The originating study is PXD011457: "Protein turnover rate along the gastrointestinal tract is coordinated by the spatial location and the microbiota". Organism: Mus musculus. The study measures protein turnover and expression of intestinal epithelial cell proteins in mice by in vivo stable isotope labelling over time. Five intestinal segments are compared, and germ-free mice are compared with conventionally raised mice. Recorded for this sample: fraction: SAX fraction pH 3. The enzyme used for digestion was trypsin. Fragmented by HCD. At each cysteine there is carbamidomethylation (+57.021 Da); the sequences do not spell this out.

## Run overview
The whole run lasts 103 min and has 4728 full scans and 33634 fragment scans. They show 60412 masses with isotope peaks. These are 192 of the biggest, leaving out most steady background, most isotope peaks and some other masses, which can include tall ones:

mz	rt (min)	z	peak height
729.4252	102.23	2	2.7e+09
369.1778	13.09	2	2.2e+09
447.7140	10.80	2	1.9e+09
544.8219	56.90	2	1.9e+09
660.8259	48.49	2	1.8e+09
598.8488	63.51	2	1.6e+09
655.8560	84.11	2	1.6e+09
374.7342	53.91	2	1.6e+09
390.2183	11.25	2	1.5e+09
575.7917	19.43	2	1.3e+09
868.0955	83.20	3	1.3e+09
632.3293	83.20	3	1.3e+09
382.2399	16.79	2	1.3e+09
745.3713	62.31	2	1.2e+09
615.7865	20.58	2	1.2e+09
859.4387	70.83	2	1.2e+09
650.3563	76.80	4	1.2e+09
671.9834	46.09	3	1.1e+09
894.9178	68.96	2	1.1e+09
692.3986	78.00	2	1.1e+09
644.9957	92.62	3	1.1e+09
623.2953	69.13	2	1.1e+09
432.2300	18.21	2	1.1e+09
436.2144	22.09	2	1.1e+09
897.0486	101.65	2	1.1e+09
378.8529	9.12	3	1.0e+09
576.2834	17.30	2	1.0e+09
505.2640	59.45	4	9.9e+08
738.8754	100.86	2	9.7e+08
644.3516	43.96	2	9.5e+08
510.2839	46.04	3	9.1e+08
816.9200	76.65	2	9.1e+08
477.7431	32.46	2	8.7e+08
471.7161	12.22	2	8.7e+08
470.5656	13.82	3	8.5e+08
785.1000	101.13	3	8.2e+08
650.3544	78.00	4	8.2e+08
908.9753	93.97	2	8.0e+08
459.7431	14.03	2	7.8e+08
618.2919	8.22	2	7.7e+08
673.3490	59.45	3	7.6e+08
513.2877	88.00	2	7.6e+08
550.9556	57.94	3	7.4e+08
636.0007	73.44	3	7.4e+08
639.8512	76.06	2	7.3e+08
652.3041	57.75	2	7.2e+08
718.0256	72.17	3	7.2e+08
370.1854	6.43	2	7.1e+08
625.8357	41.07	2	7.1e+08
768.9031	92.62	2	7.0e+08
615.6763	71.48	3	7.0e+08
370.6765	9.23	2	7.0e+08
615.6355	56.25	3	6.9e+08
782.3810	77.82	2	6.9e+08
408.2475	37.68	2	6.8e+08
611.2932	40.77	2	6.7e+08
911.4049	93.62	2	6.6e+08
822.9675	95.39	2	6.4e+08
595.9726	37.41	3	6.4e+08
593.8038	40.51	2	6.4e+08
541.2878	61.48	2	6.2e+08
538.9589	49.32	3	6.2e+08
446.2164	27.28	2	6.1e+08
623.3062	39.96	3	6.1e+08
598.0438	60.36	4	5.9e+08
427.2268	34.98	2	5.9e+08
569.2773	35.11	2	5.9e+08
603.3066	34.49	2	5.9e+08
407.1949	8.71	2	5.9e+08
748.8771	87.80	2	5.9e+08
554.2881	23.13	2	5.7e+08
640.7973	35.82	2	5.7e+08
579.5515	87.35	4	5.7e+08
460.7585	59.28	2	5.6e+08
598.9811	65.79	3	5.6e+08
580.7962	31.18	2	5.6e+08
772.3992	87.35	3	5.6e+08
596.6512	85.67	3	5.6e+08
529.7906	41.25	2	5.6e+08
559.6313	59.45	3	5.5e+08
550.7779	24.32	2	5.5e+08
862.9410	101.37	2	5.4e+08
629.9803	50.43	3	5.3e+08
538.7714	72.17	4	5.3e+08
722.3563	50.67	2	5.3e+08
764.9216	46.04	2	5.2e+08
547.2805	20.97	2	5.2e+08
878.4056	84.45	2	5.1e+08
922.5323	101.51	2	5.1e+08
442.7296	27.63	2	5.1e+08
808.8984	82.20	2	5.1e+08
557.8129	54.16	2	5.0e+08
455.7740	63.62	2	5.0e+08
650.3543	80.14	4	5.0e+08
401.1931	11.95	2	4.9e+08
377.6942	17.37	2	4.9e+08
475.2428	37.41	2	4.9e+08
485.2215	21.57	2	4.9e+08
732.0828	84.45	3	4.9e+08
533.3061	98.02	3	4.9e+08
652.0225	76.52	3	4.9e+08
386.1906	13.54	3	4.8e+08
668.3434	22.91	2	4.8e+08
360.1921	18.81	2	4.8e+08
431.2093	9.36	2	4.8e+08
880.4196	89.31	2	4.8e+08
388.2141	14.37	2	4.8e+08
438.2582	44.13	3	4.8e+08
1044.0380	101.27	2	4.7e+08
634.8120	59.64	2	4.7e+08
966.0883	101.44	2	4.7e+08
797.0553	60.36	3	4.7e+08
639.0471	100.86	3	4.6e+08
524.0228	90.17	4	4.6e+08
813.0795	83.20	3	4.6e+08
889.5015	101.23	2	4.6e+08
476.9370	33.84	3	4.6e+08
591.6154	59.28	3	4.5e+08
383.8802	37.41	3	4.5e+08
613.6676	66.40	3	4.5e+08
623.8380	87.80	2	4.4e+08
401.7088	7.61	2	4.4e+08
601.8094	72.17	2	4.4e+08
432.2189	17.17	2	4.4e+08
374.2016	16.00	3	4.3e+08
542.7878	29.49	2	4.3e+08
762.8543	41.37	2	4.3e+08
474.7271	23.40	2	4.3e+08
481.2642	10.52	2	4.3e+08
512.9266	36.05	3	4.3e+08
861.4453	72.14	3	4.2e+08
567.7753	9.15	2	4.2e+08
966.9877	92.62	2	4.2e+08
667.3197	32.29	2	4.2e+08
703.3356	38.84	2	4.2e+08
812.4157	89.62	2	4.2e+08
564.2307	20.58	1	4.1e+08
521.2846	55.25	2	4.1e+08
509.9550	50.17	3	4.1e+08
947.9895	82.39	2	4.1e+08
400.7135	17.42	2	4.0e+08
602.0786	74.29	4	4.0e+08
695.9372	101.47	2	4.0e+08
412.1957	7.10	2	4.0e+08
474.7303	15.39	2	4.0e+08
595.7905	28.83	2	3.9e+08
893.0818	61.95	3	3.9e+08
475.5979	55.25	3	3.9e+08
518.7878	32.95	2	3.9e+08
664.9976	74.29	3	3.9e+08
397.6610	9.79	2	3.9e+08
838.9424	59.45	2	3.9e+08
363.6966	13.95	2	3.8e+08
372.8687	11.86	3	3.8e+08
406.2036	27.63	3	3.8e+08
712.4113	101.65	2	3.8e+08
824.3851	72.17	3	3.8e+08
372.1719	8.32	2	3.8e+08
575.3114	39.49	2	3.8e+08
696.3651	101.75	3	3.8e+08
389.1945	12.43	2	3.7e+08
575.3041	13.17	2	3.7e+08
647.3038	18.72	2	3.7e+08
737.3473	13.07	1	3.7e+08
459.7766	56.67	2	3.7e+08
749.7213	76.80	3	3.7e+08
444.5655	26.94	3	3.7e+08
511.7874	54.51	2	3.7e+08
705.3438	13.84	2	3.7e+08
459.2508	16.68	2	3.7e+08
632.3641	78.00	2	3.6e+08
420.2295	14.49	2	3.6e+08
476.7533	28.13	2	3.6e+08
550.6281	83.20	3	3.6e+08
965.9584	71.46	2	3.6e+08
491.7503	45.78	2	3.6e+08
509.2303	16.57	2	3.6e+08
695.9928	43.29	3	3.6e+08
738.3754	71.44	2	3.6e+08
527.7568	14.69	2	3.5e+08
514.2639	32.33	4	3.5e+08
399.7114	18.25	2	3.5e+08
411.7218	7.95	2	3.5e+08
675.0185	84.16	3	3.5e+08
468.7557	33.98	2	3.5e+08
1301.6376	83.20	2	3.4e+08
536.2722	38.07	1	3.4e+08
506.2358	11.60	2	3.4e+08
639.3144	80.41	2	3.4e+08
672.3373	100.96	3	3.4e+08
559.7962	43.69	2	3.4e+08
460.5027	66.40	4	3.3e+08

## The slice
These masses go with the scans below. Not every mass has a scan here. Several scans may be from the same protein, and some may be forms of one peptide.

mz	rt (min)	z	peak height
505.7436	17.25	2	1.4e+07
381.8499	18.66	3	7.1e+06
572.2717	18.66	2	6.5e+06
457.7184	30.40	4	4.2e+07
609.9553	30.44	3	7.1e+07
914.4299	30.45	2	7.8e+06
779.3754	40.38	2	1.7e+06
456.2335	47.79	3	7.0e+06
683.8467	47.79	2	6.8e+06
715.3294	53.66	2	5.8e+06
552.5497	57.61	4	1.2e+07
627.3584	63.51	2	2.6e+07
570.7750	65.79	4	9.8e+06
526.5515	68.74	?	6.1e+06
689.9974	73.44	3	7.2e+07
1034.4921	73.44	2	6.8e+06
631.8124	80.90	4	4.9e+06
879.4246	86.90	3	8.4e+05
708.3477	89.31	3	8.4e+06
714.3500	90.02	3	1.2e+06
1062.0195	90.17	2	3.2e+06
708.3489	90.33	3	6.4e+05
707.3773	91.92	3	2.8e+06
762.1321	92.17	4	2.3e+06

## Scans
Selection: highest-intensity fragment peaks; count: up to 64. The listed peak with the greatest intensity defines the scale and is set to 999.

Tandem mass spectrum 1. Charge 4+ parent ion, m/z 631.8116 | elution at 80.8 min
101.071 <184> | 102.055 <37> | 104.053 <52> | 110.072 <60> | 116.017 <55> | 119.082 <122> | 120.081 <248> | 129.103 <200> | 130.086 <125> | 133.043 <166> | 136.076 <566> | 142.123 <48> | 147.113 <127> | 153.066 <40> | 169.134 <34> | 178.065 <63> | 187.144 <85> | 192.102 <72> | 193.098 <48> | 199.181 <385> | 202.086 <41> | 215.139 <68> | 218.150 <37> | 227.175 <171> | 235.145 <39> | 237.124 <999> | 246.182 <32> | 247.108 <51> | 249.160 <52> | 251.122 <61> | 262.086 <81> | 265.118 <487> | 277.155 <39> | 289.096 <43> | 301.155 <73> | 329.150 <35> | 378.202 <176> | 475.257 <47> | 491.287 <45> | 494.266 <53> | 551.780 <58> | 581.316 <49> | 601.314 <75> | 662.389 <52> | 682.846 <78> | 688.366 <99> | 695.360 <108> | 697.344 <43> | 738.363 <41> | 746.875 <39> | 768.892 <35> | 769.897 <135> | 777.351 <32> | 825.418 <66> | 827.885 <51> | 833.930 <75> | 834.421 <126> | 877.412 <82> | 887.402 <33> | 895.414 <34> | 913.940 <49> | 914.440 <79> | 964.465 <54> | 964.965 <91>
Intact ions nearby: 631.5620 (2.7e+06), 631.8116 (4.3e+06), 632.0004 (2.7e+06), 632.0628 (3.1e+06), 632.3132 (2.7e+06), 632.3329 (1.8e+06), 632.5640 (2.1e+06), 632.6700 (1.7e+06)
What it could be: unidentified

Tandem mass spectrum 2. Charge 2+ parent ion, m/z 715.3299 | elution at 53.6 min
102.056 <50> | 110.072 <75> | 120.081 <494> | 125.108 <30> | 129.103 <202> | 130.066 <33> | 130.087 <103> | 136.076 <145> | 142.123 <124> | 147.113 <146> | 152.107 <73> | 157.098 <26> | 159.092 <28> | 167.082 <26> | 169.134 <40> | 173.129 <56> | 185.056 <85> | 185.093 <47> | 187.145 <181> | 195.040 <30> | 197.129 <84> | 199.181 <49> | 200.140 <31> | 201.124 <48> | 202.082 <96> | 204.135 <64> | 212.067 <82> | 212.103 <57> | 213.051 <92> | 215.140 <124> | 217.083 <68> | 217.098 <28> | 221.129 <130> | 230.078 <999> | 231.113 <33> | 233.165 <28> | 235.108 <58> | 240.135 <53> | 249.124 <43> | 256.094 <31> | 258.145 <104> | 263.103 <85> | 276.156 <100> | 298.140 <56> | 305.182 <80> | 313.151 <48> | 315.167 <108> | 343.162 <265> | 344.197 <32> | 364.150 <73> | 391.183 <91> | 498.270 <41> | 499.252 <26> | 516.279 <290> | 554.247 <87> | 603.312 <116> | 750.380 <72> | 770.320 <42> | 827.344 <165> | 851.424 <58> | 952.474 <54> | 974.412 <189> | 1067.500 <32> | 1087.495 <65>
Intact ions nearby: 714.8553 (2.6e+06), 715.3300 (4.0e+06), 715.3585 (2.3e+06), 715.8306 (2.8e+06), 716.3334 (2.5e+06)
What it could be:
- DNILFGSEYDEK 0.99
Source protein: ATP-binding cassette sub-family C member 2 (Abcc2, Q8VI47)
What each peak is: 230.078 b(2); 120.081 F immonium; 343.162 b(3); 129.103 y(1)-H2O; 974.412 y(8); 827.344 y(7); 147.113 y(1); 136.076 Y immonium; 603.312 b(5); 315.167 a(3); 258.145 y(2)-H2O; 130.087 y(1)-NH3; 276.156 y(2); 202.082 a(2); 213.051 b(2)-NH3; 391.183 y(3); 554.247 y(4); 212.067 b(2)-H2O; 217.083 int(SE); 1087.495 y(9); 102.056 E immonium; 770.320 y(6)
Probably mixed in: LTFDTTFSPNTGK, charge 2, m/z 714.86; its peaks: 204.135 y(2); 215.140 b(2); 305.182 y(3); 516.279 y(5); 750.380 y(7); 851.424 y(8); 952.474 y(9); 1067.500 y(10)

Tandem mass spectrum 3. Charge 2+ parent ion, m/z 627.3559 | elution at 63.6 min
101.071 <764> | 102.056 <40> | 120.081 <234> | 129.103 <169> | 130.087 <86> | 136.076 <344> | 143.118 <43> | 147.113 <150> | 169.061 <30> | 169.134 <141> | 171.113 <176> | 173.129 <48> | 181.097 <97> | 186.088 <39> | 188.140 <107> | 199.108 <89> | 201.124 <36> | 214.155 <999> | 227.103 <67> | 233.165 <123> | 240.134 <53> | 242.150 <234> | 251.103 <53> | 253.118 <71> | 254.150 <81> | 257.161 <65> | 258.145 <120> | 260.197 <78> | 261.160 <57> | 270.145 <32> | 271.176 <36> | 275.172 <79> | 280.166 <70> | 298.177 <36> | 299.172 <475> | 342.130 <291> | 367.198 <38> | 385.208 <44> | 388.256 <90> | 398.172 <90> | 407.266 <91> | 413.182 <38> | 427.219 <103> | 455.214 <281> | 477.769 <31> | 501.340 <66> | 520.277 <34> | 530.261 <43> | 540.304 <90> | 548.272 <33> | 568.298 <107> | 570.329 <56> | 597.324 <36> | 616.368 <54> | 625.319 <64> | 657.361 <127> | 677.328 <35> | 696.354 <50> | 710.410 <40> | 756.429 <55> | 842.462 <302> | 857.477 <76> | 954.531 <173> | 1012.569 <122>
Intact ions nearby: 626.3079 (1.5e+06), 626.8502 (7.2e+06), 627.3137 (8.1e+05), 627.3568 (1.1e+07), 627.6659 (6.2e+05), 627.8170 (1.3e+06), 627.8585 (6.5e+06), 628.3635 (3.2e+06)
What it could be:
- LANLPEEVIQK 0.90
Source protein: DNA mismatch repair protein Msh6 (Msh6, P54276)
What each peak is: 101.071 Q immonium; 299.172 b(3); 842.462 y(7); 129.103 y(1)-H2O; 147.113 y(1); 258.145 y(2)-NH3; 388.256 y(3); 130.087 y(1)-NH3; 275.172 y(2); 257.161 y(2)-H2O; 616.368 y(5); 102.056 E immonium; 271.176 a(3)
Probably mixed in: IGQPTVSYFLK, charge 2, m/z 626.85; its peaks: 171.113 b(2); 260.197 y(2); 407.266 y(3); 570.329 y(4); 657.361 y(5); 756.429 y(6); 857.477 y(7); 954.531 y(8)

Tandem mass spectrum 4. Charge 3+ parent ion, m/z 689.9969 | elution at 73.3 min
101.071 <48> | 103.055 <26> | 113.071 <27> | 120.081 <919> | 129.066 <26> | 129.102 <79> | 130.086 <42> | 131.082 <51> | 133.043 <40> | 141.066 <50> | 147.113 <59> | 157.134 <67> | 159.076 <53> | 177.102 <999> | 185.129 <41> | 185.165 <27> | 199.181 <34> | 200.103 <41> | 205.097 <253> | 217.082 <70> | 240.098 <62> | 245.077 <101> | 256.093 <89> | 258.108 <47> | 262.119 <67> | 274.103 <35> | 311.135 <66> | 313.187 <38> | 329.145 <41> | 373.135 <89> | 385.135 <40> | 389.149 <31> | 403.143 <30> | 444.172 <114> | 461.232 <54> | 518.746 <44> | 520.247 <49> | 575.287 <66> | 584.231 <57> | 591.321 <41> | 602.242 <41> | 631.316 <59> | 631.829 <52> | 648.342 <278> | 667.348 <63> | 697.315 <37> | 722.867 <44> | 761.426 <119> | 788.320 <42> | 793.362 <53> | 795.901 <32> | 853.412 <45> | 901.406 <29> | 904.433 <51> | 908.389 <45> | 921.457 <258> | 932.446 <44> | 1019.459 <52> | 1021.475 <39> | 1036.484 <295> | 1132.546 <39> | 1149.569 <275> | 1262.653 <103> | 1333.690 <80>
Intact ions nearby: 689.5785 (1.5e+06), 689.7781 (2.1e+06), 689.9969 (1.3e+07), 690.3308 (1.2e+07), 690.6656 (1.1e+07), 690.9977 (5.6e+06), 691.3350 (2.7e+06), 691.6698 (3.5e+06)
What it could be:
- GFGTDEQAIIDCLGSRSNK 0.99
Source protein: Annexin A11 (Anxa11, P97384)
What each peak is: 177.102 a(2); 120.081 F immonium; 1036.484 y(9); 648.342 y(6); 1149.569 y(10); 921.457 y(8); 205.097 b(2); 761.426 y(7); 444.172 int(DEQA); 1262.653 y(11); 245.077 int(DE); 256.093 int(GTD-H2O); 373.135 int(DEQ); 1333.690 y(12); 129.102 y(1)-H2O; 217.082 int(TD); 157.134 int(AI-CO); 262.119 b(3); 311.135 int(EQA-H2O); 575.287 y(10)^2+; 667.348 y(12)^2+; 240.098 int(EQ-H2O); 147.113 y(1); 631.316 y(6)-NH3; 461.232 y(8)^2+; 159.076 int(GT); 631.829 y(11)^2+; 1019.459 y(9)-NH3; 131.082 y(2)^2+; 141.066 int(GT-H2O); 101.071 Q immonium; 258.108 int(EQ); 853.412 y(15)^2+; 932.446 y(17)^2+; 518.746 y(9)^2+; 722.867 y(13)-NH3^2+; 788.320 b(8)-H2O; 130.086 y(1)-NH3; 185.129 int(AI); 200.103 int(QA); 591.321 y(5); 329.145 int(EQA); 133.043 C(cam) immonium; 1132.546 y(10)-NH3; 313.187 int(QAI); 274.103 int(GTD); 795.901 y(14)^2+; 389.149 int(IDC); 403.143 int(GTDE); 901.406 b(9)-H2O

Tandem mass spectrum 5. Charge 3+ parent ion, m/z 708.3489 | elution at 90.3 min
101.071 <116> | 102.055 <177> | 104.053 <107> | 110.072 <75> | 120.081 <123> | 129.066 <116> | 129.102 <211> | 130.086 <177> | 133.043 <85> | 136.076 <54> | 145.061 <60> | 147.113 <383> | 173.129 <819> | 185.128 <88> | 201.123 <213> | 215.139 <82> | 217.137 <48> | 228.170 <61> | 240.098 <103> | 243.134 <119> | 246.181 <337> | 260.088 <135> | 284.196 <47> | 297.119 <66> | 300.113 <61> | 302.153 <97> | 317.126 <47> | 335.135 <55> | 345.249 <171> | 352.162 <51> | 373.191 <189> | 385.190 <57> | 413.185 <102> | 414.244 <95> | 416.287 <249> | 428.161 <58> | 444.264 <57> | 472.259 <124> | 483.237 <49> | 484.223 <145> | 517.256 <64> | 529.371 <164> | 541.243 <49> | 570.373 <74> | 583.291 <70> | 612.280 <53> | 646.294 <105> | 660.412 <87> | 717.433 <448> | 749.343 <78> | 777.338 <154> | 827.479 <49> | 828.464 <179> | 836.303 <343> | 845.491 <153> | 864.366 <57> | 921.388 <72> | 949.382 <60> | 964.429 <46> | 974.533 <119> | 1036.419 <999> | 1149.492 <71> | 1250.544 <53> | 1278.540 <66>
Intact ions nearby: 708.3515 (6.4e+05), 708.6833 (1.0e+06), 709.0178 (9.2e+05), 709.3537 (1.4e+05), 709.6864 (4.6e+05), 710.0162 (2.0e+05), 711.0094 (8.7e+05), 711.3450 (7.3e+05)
What it could be:
- SICREMSGDLEQGMLAVVK 0.99
Source protein: Annexin A11 (Anxa11, P97384)
What each peak is: 1036.419 b(9); 173.129 y(3)^2+; 717.433 y(7); 147.113 y(1); 246.181 y(2); 416.287 y(4); 201.123 b(2); 129.102 y(1)-H2O; 373.191 int(GMLA); 828.464 y(8)-NH3; 102.055 E immonium; 130.086 y(1)-NH3; 345.249 y(3); 529.371 y(5); 777.338 b(6); 845.491 y(8); 260.088 int(SGD); 974.533 y(9); 243.134 int(LE); 101.071 Q immonium; 104.053 M immonium; 646.294 b(5); 302.153 int(GML); 185.128 int(LA); 660.412 y(6); 133.043 C(cam) immonium; 215.139 int(LE-CO); 749.343 a(6); 921.388 b(8); 1149.492 b(10); 1278.540 b(11); 517.256 b(4); 228.170 y(2)-H2O; 145.061 int(SG); 864.366 b(7); 1250.544 a(11); 284.196 int(LAV); 317.126 int(QGM)

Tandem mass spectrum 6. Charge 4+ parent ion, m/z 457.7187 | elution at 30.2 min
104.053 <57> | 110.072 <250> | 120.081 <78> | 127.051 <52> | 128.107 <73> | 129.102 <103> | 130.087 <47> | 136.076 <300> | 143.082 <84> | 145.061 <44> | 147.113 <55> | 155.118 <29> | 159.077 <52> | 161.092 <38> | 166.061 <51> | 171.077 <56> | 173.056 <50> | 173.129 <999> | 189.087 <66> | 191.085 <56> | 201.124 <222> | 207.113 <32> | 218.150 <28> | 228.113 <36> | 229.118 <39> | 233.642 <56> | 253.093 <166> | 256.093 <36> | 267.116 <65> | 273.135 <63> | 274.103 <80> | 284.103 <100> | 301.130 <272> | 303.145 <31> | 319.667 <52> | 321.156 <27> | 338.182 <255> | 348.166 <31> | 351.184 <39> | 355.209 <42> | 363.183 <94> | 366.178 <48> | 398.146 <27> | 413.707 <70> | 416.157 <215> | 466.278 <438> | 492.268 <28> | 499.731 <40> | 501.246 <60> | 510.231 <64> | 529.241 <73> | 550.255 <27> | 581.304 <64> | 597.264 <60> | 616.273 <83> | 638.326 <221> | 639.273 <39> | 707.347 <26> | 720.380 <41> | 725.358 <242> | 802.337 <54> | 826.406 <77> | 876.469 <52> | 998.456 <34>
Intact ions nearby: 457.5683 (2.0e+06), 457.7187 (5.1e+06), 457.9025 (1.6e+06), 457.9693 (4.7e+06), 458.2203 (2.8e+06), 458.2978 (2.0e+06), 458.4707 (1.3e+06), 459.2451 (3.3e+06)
What it could be:
- SLYHDITGDTSGDYRK 0.99
Source protein: Annexin A11 (Anxa11, P97384)
What each peak is: 173.129 a(2); 466.278 y(3); 136.076 Y immonium; 301.130 int(YH); 110.072 H immonium; 725.358 y(6); 201.124 b(2); 638.326 y(5); 416.157 int(YHD); 253.093 int(HD); 129.102 y(1)-H2O; 363.183 y(6)^2+; 616.273 b(5); 274.103 int(TGD); 826.406 y(7); 529.241 int(LYHD); 413.707 y(7)^2+; 189.087 int(TS); 581.304 y(4); 273.135 int(YH-CO); 501.246 b(4); 233.642 y(3)^2+; 171.077 int(TS-H2O); 147.113 y(1); 159.077 int(TG); 127.051 int(SG-H2O); 319.667 y(5)^2+; 173.056 int(GD); 366.178 int(HDI); 130.087 y(1)-NH3; 145.061 int(SG); 499.731 y(9)^2+; 229.118 int(DI); 161.092 int(TS-CO); 256.093 int(TGD-H2O); 998.456 y(9); 550.255 y(10)^2+; 707.347 y(6)-H2O

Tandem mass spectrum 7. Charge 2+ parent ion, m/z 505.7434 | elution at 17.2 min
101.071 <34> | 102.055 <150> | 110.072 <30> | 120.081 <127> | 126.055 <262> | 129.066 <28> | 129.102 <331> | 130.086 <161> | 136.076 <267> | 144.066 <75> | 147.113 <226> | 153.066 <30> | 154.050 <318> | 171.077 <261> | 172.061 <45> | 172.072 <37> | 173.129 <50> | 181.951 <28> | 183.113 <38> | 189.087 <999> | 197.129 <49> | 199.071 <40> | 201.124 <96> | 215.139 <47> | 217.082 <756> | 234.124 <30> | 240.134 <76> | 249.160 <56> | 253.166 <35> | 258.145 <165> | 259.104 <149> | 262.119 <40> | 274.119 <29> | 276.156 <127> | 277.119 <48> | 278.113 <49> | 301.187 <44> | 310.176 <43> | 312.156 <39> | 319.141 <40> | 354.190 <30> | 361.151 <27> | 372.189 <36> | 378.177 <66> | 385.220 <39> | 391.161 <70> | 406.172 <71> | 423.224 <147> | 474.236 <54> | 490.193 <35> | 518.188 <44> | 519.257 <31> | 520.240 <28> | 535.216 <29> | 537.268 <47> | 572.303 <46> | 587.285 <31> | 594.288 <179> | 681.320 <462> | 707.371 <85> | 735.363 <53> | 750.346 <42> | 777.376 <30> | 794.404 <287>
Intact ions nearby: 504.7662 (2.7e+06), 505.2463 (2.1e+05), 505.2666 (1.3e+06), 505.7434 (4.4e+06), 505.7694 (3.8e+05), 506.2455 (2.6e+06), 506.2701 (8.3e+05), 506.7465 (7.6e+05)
What it could be:
- SELSGNFEK 0.99
Source protein: Annexin A11 (Anxa11, P97384)
What each peak is: 189.087 a(2); 217.082 b(2); 681.320 y(6); 129.102 y(1)-H2O; 794.404 y(7); 147.113 y(1); 594.288 y(5); 258.145 y(2)-H2O; 130.086 y(1)-NH3; 102.055 E immonium; 259.104 int(SGN); 423.224 y(3); 120.081 F immonium; 276.156 y(2); 201.124 int(LS); 406.172 int(SGNF); 391.161 int(NFE); 173.129 int(LS-CO); 277.119 int(FE); 537.268 y(4); 262.119 int(NF); 319.141 int(GNF); 199.071 b(2)-H2O; 312.156 b(3)-H2O; 183.113 int(LS-H2O); 172.072 int(GN); 372.189 int(LSGN); 519.257 y(4)-H2O; 234.124 int(NF-CO); 777.376 y(7)-NH3; 520.240 y(4)-NH3

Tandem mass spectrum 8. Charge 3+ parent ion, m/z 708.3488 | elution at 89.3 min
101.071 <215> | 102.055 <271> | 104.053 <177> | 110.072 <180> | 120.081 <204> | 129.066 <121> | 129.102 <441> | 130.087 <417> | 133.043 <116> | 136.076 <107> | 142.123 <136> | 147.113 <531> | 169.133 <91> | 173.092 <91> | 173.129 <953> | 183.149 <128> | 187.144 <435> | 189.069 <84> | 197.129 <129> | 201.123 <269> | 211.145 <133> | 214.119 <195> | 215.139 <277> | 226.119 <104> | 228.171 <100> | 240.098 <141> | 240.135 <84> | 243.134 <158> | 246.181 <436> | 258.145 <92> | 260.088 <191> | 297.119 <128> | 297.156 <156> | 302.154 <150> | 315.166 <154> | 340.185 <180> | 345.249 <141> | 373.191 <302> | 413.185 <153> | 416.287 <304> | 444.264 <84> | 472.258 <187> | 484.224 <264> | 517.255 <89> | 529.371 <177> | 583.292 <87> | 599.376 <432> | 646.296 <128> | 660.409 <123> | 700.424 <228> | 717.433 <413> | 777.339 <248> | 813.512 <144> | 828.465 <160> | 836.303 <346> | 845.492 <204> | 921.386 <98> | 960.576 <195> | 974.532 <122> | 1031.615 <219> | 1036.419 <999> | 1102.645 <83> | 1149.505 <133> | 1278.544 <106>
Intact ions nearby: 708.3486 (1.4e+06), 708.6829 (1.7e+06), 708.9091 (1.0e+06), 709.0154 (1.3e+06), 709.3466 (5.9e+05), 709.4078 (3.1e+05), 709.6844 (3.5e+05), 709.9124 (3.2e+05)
The same precursor as scan 5. Shared peaks include that scan's y(3), y(3)^2+, y(4), y(5), y(6), y(7), y(8) and y(9).
What it could be:
- SICREMSGDLEQGMLAVVK 0.99
Source protein: Annexin A11 (Anxa11, P97384)
What each peak is: 1036.419 b(9); 173.129 y(3)^2+; 147.113 y(1); 129.102 y(1)-H2O; 246.181 y(2); 130.087 y(1)-NH3; 717.433 y(7); 416.287 y(4); 373.191 int(GMLA); 215.139 int(LE-CO); 102.055 E immonium; 201.123 b(2); 777.339 b(6); 101.071 Q immonium; 845.492 y(8); 260.088 int(SGD); 104.053 M immonium; 529.371 y(5); 828.465 y(8)-NH3; 243.134 int(LE); 302.154 int(GML); 345.249 y(3); 1149.505 b(10); 646.296 b(5); 660.409 y(6); 974.532 y(9); 133.043 C(cam) immonium; 1278.544 b(11); 228.171 y(2)-H2O; 921.386 b(8); 517.255 b(4); 189.069 int(GM)
Probably mixed in: VNTAAFLTPLELK, charge 2, m/z 708.91; its peaks: 214.119 b(2); 315.166 b(3); 599.376 y(5); 700.424 y(6); 813.512 y(7); 960.576 y(8); 1031.615 y(9); 1102.645 y(10)

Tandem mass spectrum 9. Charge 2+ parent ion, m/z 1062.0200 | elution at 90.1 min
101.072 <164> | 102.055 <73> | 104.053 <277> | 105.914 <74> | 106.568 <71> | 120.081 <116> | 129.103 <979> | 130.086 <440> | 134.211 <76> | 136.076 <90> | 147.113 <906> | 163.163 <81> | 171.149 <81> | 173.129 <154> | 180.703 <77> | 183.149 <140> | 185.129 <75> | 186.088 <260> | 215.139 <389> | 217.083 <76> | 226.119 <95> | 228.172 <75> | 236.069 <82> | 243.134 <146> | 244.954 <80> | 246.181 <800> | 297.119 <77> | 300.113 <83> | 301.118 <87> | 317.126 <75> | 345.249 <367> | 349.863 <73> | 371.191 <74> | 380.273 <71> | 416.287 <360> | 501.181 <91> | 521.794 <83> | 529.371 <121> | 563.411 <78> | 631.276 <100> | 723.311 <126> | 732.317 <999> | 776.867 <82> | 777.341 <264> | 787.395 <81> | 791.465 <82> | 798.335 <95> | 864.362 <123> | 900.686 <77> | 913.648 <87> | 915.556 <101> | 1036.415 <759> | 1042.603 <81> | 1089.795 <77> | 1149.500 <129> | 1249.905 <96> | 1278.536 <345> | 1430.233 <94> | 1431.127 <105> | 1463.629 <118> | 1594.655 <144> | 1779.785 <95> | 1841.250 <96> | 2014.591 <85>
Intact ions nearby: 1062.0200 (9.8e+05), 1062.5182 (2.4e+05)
Same neutral mass as scan 5, at another charge and at about the same time. The peaks in common include scan 5's b(9), b(10), b(11), y(1), y(2), y(3), y(4) and y(5).
What it could be:
- SICREMSGDLEQGMLAVVK 0.99
Source protein: Annexin A11 (Anxa11, P97384)
What each peak is: 732.317 b(13)^2+; 129.103 y(1)-H2O; 147.113 y(1); 246.181 y(2); 1036.415 b(9); 130.086 y(1)-NH3; 215.139 int(LE-CO); 345.249 y(3); 416.287 y(4); 1278.536 b(11); 104.053 M immonium; 777.341 b(6); 186.088 int(QG); 101.072 Q immonium; 173.129 a(2); 243.134 int(LE); 1594.655 b(14); 1149.500 b(10); 723.311 b(13)-H2O^2+; 864.362 b(7); 529.371 y(5); 1463.629 b(13); 317.126 int(QGM); 185.129 int(LA); 228.172 y(2)-H2O; 371.191 int(LEQ); 102.055 E immonium

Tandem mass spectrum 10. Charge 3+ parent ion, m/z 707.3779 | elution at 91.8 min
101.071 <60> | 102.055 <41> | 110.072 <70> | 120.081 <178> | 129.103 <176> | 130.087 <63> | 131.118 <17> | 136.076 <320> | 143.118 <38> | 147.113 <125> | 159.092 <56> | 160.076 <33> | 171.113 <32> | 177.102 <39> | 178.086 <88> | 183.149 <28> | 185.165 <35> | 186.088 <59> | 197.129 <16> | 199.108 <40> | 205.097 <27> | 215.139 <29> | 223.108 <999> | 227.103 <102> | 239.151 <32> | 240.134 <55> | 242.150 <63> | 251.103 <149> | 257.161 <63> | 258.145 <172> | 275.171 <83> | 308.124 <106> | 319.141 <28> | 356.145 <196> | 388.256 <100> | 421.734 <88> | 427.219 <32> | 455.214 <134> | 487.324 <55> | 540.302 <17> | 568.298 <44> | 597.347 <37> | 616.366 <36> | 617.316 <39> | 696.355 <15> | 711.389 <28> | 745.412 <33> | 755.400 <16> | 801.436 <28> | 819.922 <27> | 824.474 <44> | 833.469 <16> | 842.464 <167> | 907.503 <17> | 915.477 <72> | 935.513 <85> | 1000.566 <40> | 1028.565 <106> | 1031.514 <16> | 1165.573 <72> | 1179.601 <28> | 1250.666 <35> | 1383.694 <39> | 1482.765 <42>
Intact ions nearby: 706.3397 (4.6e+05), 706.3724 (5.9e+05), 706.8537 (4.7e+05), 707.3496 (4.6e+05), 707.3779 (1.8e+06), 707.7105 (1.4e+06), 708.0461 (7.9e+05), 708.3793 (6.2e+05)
Against scan 3, this peptide measures about 866.41 Da heavier. The peaks in common include that scan's y(1), y(2), y(3), y(5) and y(7). Moved by the same mass: scan 3's b(3) to 1165.573 (b(11) here).
What it could be:
- SYGFNAARLANLPEEVIQK 0.99
Source protein: DNA mismatch repair protein Msh6 (Msh6, P54276)
What each peak is: 223.108 a(2); 136.076 Y immonium; 356.145 int(PEE); 120.081 F immonium; 129.103 y(1)-H2O; 258.145 y(2)-NH3; 842.464 y(7); 251.103 b(2); 455.214 int(PEEV); 147.113 y(1); 308.124 b(3); 227.103 int(PE); 388.256 y(3); 421.734 y(7)^2+; 935.513 y(17)^2+; 275.171 y(2); 1165.573 b(11); 130.087 y(1)-NH3; 257.161 y(2)-H2O; 242.150 int(IQ); 101.071 Q immonium; 186.088 int(NA); 487.324 y(4); 568.298 int(PEEVI); 102.055 E immonium; 199.108 int(PE-CO); 177.102 int(GF-CO); 616.366 y(5); 745.412 y(6); 319.141 int(GFN); 205.097 int(GF); 833.469 y(15)^2+; 696.355 int(PEEVIQ)

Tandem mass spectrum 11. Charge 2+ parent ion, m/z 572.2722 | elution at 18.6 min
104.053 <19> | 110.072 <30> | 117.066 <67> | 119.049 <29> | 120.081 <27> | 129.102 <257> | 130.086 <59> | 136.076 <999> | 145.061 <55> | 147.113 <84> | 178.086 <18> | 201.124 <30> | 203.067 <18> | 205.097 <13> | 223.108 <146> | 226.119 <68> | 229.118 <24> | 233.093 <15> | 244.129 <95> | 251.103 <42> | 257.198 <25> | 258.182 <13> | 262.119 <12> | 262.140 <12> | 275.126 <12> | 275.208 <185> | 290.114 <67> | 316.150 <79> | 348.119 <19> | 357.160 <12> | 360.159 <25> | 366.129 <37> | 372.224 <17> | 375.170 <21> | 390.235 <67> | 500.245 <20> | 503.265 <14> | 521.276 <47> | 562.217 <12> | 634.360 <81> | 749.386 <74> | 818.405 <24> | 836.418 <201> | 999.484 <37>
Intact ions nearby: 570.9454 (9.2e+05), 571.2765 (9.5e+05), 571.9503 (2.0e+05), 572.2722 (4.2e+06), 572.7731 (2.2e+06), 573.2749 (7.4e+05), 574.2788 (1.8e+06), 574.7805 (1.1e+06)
What it could be:
- GSYSDLMDKK 0.99
Source protein: ATP-binding cassette sub-family C member 2 (Abcc2, Q8VI47)
What each peak is: 136.076 Y immonium; 129.102 y(1)-H2O; 836.418 y(7); 275.208 y(2); 223.108 int(SY-CO); 244.129 int(DK); 147.113 y(1); 634.360 y(5); 316.150 int(SDL); 749.386 y(6); 290.114 b(3)-H2O; 390.235 y(3); 117.066 a(2); 130.086 y(1)-NH3; 145.061 b(2); 521.276 y(4); 251.103 int(SY); 999.484 y(8); 366.129 int(YSD); 201.124 int(DL-CO); 257.198 y(2)-H2O; 360.159 int(DLM); 229.118 int(DL); 818.405 y(7)-H2O; 375.170 int(MDK); 500.245 y(8)^2+; 104.053 M immonium; 348.119 int(YSD-H2O); 203.067 int(SD); 372.224 y(3)-H2O; 233.093 int(SY-H2O); 503.265 y(4)-H2O; 258.182 y(2)-NH3

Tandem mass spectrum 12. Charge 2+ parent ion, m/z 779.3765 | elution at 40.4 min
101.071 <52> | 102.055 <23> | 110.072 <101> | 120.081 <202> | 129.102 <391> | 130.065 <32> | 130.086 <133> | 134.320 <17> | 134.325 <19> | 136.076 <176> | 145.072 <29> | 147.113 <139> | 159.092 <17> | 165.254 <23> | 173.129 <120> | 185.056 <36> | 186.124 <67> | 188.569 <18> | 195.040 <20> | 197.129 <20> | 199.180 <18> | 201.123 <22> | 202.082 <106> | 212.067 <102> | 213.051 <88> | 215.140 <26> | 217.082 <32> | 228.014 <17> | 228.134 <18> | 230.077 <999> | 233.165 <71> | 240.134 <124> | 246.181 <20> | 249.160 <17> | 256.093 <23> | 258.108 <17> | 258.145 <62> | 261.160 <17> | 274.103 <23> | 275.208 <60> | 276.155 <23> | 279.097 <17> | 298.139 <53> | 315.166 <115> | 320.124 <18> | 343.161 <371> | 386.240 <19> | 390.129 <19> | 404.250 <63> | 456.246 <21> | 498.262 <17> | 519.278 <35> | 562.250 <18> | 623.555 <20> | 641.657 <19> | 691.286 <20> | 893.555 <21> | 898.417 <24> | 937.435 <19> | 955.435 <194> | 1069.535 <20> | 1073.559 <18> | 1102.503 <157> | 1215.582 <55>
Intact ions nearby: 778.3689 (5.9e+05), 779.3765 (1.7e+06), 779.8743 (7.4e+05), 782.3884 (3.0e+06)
Compared with scan 2, the neutral mass is about 128.09 Da heavier. The peaks in common include scan 2's b(2), b(3) and y(1). Shifted by that mass: scan 2's y(2) to 404.250 (y(3) here), y(3) to 519.278 (y(4) here), y(6) to 898.417 (y(7) here), y(7) to 955.435 (y(8) here), y(8) to 1102.503 (y(9) here).
What it could be:
- DNILFGSEYDEKK 0.99
Source protein: ATP-binding cassette sub-family C member 2 (Abcc2, Q8VI47)
What each peak is: 230.077 b(2); 129.102 y(1)-H2O; 343.161 b(3); 120.081 F immonium; 955.435 y(8); 136.076 Y immonium; 1102.503 y(9); 147.113 y(1); 130.086 y(1)-NH3; 240.134 int(EK-H2O); 315.166 a(3); 202.082 a(2); 212.067 b(2)-H2O; 213.051 b(2)-NH3; 233.165 int(LF-CO); 404.250 y(3); 258.145 int(EK); 275.208 y(2); 1215.582 y(10); 519.278 y(4); 217.082 int(SE); 898.417 y(7); 256.093 int(GSE-H2O); 102.055 E immonium; 274.103 int(GSE); 456.246 b(4); 386.240 y(3)-H2O; 937.435 y(8)-H2O; 228.134 int(NI); 279.097 int(YD); 261.160 int(LF)

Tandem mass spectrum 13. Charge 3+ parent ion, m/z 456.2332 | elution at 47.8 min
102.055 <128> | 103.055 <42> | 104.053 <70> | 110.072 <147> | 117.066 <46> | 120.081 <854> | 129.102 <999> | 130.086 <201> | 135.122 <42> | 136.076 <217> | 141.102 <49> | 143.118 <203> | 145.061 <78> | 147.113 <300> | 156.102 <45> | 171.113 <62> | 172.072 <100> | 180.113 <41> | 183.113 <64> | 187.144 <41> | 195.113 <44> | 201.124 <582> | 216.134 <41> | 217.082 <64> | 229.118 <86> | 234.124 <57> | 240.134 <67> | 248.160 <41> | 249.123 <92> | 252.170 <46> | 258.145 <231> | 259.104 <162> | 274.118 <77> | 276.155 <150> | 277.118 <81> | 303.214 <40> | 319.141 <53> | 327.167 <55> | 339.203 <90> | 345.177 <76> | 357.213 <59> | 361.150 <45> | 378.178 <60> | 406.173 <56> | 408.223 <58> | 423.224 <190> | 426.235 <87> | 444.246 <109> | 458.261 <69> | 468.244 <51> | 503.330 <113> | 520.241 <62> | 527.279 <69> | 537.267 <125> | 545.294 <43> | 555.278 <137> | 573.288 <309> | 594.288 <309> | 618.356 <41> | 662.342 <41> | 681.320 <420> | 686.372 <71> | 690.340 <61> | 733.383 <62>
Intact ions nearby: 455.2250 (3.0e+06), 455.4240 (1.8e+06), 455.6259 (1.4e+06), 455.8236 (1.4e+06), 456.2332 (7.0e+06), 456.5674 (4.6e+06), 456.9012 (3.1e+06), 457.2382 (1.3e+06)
Compared with scan 7, the neutral mass is about 356.21 Da heavier. Recurring here: that scan's y(1), y(2), y(3), y(4), y(5) and y(6). Moved by the same mass: scan 7's b(2) to 573.288 (b(5) here).
What it could be:
- DLKSELSGNFEK 0.99
Source protein: Annexin A11 (Anxa11, P97384)
What each peak is: 129.102 y(1)-H2O; 120.081 F immonium; 201.124 a(2); 681.320 y(6); 573.288 b(5); 594.288 y(5); 147.113 y(1); 258.145 y(2)-H2O; 130.086 y(1)-NH3; 423.224 y(3); 259.104 int(SGN); 276.155 y(2); 555.278 b(5)-H2O; 102.055 E immonium; 537.267 y(4); 444.246 b(4); 172.072 int(GN); 249.123 int(FE-CO); 339.203 b(3)-H2O; 426.235 b(4)-H2O; 229.118 b(2); 277.118 int(FE); 145.061 int(SG); 345.177 int(KSE); 686.372 b(6); 458.261 int(LKSE); 217.082 int(SE); 520.241 y(4)-NH3; 357.213 b(3); 406.173 int(SGNF); 327.167 int(KSE-H2O); 319.141 int(GNF); 117.066 int(SG-CO); 545.294 a(5); 216.134 int(KS)

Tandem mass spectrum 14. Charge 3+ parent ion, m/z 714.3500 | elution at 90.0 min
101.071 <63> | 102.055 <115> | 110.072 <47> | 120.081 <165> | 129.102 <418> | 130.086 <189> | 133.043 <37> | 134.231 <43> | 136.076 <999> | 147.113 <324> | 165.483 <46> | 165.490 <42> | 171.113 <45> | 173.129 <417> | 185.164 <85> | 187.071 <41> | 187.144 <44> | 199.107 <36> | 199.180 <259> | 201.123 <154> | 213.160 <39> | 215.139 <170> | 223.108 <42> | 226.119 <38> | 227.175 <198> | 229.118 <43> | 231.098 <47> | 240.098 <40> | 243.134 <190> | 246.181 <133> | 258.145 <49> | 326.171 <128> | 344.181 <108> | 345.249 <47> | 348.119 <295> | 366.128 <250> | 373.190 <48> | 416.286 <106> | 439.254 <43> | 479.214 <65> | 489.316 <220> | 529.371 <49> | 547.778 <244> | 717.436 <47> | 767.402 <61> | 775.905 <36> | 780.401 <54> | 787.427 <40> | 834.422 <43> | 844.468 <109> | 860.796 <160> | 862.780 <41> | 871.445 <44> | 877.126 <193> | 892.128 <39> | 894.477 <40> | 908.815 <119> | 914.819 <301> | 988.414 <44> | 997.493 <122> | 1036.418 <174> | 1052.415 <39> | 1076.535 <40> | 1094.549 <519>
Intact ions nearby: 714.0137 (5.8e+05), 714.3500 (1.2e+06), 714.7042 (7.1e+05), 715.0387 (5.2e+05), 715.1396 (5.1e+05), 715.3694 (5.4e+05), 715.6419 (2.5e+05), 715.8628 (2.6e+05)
What it could be:
- SICREMSGDLEQGM(ox)LAVVK as its M+2 isotope 0.45
- SICREM(ox)SGDLEQGMLAVVK as its M+2 isotope 0.40
Source protein: Annexin A11 (Anxa11, P97384)
What each peak is (top candidate): 129.102 y(1)-H2O; 173.129 y(3)^2+; 147.113 y(1); 348.119 int(EMS); 130.086 y(1)-NH3; 1036.418 b(9); 201.123 b(2); 246.181 y(2); 102.055 E immonium; 844.468 y(8)-NH3; 416.286 y(4); 101.071 Q immonium; 529.371 y(5); 345.249 y(3); 133.043 C(cam) immonium

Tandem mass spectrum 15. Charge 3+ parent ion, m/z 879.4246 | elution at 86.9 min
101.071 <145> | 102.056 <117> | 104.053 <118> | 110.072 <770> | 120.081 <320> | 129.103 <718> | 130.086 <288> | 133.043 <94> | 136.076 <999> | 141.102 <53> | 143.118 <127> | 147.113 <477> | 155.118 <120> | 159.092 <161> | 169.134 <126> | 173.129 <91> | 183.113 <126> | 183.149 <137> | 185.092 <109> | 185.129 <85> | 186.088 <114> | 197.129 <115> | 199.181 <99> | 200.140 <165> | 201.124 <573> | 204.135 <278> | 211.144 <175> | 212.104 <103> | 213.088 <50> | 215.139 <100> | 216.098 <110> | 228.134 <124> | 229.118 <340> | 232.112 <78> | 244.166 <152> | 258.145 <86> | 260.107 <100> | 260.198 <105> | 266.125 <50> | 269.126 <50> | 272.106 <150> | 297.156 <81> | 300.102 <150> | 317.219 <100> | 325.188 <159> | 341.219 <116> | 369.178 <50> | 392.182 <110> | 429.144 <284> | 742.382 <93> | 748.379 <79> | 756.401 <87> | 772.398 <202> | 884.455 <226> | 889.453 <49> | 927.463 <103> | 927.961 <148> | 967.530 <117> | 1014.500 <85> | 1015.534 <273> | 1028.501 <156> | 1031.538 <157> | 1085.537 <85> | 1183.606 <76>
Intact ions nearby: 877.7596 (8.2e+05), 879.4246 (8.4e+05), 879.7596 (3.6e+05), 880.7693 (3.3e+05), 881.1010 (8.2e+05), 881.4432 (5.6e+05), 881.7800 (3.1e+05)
What it could be: unassigned

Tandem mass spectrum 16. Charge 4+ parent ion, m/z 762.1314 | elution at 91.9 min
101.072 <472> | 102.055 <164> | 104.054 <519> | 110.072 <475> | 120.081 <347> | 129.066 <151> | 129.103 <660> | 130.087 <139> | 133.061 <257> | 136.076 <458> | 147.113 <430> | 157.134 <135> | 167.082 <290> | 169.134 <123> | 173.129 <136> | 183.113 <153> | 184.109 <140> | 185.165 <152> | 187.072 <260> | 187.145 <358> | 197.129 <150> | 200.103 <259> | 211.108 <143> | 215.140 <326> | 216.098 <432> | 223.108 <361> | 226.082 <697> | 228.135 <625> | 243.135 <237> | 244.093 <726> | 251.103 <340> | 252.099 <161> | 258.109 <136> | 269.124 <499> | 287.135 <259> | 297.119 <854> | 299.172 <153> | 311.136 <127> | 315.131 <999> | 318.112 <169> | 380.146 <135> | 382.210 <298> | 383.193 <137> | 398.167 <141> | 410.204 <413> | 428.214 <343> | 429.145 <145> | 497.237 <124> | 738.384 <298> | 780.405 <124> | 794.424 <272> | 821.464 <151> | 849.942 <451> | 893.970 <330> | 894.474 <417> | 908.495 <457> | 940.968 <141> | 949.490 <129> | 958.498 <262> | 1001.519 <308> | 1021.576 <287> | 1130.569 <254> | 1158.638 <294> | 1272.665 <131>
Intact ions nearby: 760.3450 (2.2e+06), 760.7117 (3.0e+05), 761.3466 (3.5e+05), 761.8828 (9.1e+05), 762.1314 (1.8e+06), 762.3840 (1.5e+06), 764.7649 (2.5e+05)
What it could be:
- ENALVQMADASQAQLAMNHLSGQRLYGK as its M+1 isotope 0.75
- ENALVQMADASQAQLAMN(deam)HLSGQRLYGK 0.05
Source protein: Polypyrimidine tract-binding protein 3 (Ptbp3, Q8BHD7), if the peptide is right
What each peak is (top candidate): 315.131 b(3); 297.119 b(3)-H2O; 244.093 b(2); 226.082 b(2)-H2O; 129.103 y(1)-H2O; 228.135 int(VQ); 104.054 M immonium; 110.072 H immonium; 101.072 Q immonium; 136.076 Y immonium; 908.495 y(8); 849.942 y(15)-NH3^2+; 216.098 a(2); 147.113 y(1); 894.474 y(16)^2+ isotope; 410.204 b(4)-H2O; 428.214 b(4); 893.970 y(16)^2+; 1001.519 y(18)^2+; 1158.638 y(10); 1021.576 y(9); 794.424 y(14)^2+; 187.072 int(AD); 287.135 a(3); 200.103 int(QA); 318.112 int(MAD); 102.055 a(1); 299.172 int(NAL); 821.464 y(7); 130.087 y(1)-NH3; 258.109 int(ADA); 949.490 y(17)-NH3^2+

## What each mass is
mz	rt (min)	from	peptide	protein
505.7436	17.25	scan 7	SELSGNFEK	Anxa11
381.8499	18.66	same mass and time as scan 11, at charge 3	GSYSDLMDKK	Abcc2
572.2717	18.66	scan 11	GSYSDLMDKK	Abcc2
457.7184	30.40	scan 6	SLYHDITGDTSGDYRK	Anxa11
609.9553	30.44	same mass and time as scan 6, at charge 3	SLYHDITGDTSGDYRK	Anxa11
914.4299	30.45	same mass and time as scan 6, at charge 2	SLYHDITGDTSGDYRK	Anxa11
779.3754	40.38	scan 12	DNILFGSEYDEKK	Abcc2
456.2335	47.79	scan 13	DLKSELSGNFEK	Anxa11
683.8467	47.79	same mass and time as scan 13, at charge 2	DLKSELSGNFEK	Anxa11
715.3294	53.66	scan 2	DNILFGSEYDEK	Abcc2
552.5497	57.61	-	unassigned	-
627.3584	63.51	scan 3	LANLPEEVIQK	Msh6
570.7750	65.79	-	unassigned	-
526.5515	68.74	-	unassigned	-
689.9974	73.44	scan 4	GFGTDEQAIIDCLGSRSNK	Anxa11
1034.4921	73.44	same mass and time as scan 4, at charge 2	GFGTDEQAIIDCLGSRSNK	Anxa11
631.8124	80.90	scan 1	unassigned	-
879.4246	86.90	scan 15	unassigned	-
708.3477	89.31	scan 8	SICREMSGDLEQGMLAVVK	Anxa11
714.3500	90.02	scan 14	SICREMSGDLEQGM(ox)LAVVK as its M+2 isotope (site uncertain)	Anxa11
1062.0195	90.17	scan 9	SICREMSGDLEQGMLAVVK	Anxa11
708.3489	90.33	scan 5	SICREMSGDLEQGMLAVVK	Anxa11
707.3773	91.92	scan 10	SYGFNAARLANLPEEVIQK	Msh6
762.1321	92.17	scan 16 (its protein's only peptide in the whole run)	ENALVQMADASQAQLAMNHLSGQRLYGK as its M+1 isotope (uncertain)	Ptbp3, if the peptide is right (rests on one peptide)

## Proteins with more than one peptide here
- Scans 2, 11 and 12: 3 peptides of ATP-binding cassette sub-family C member 2 (Abcc2, Q8VI47). These scans cover residues 715-727 and 841-850 of its 1543 residues.
- Scans 3 and 10: 2 peptides of DNA mismatch repair protein Msh6 (Msh6, P54276). These scans cover residues 1295-1313 of its 1358 residues.
- Scans 4, 5, 6, 7, 8, 9, 13 and 14: 5 peptides of Annexin A11 (Anxa11, P97384). These scans cover residues 213-231, 251-262, 407-425 and 478-493 of its 503 residues.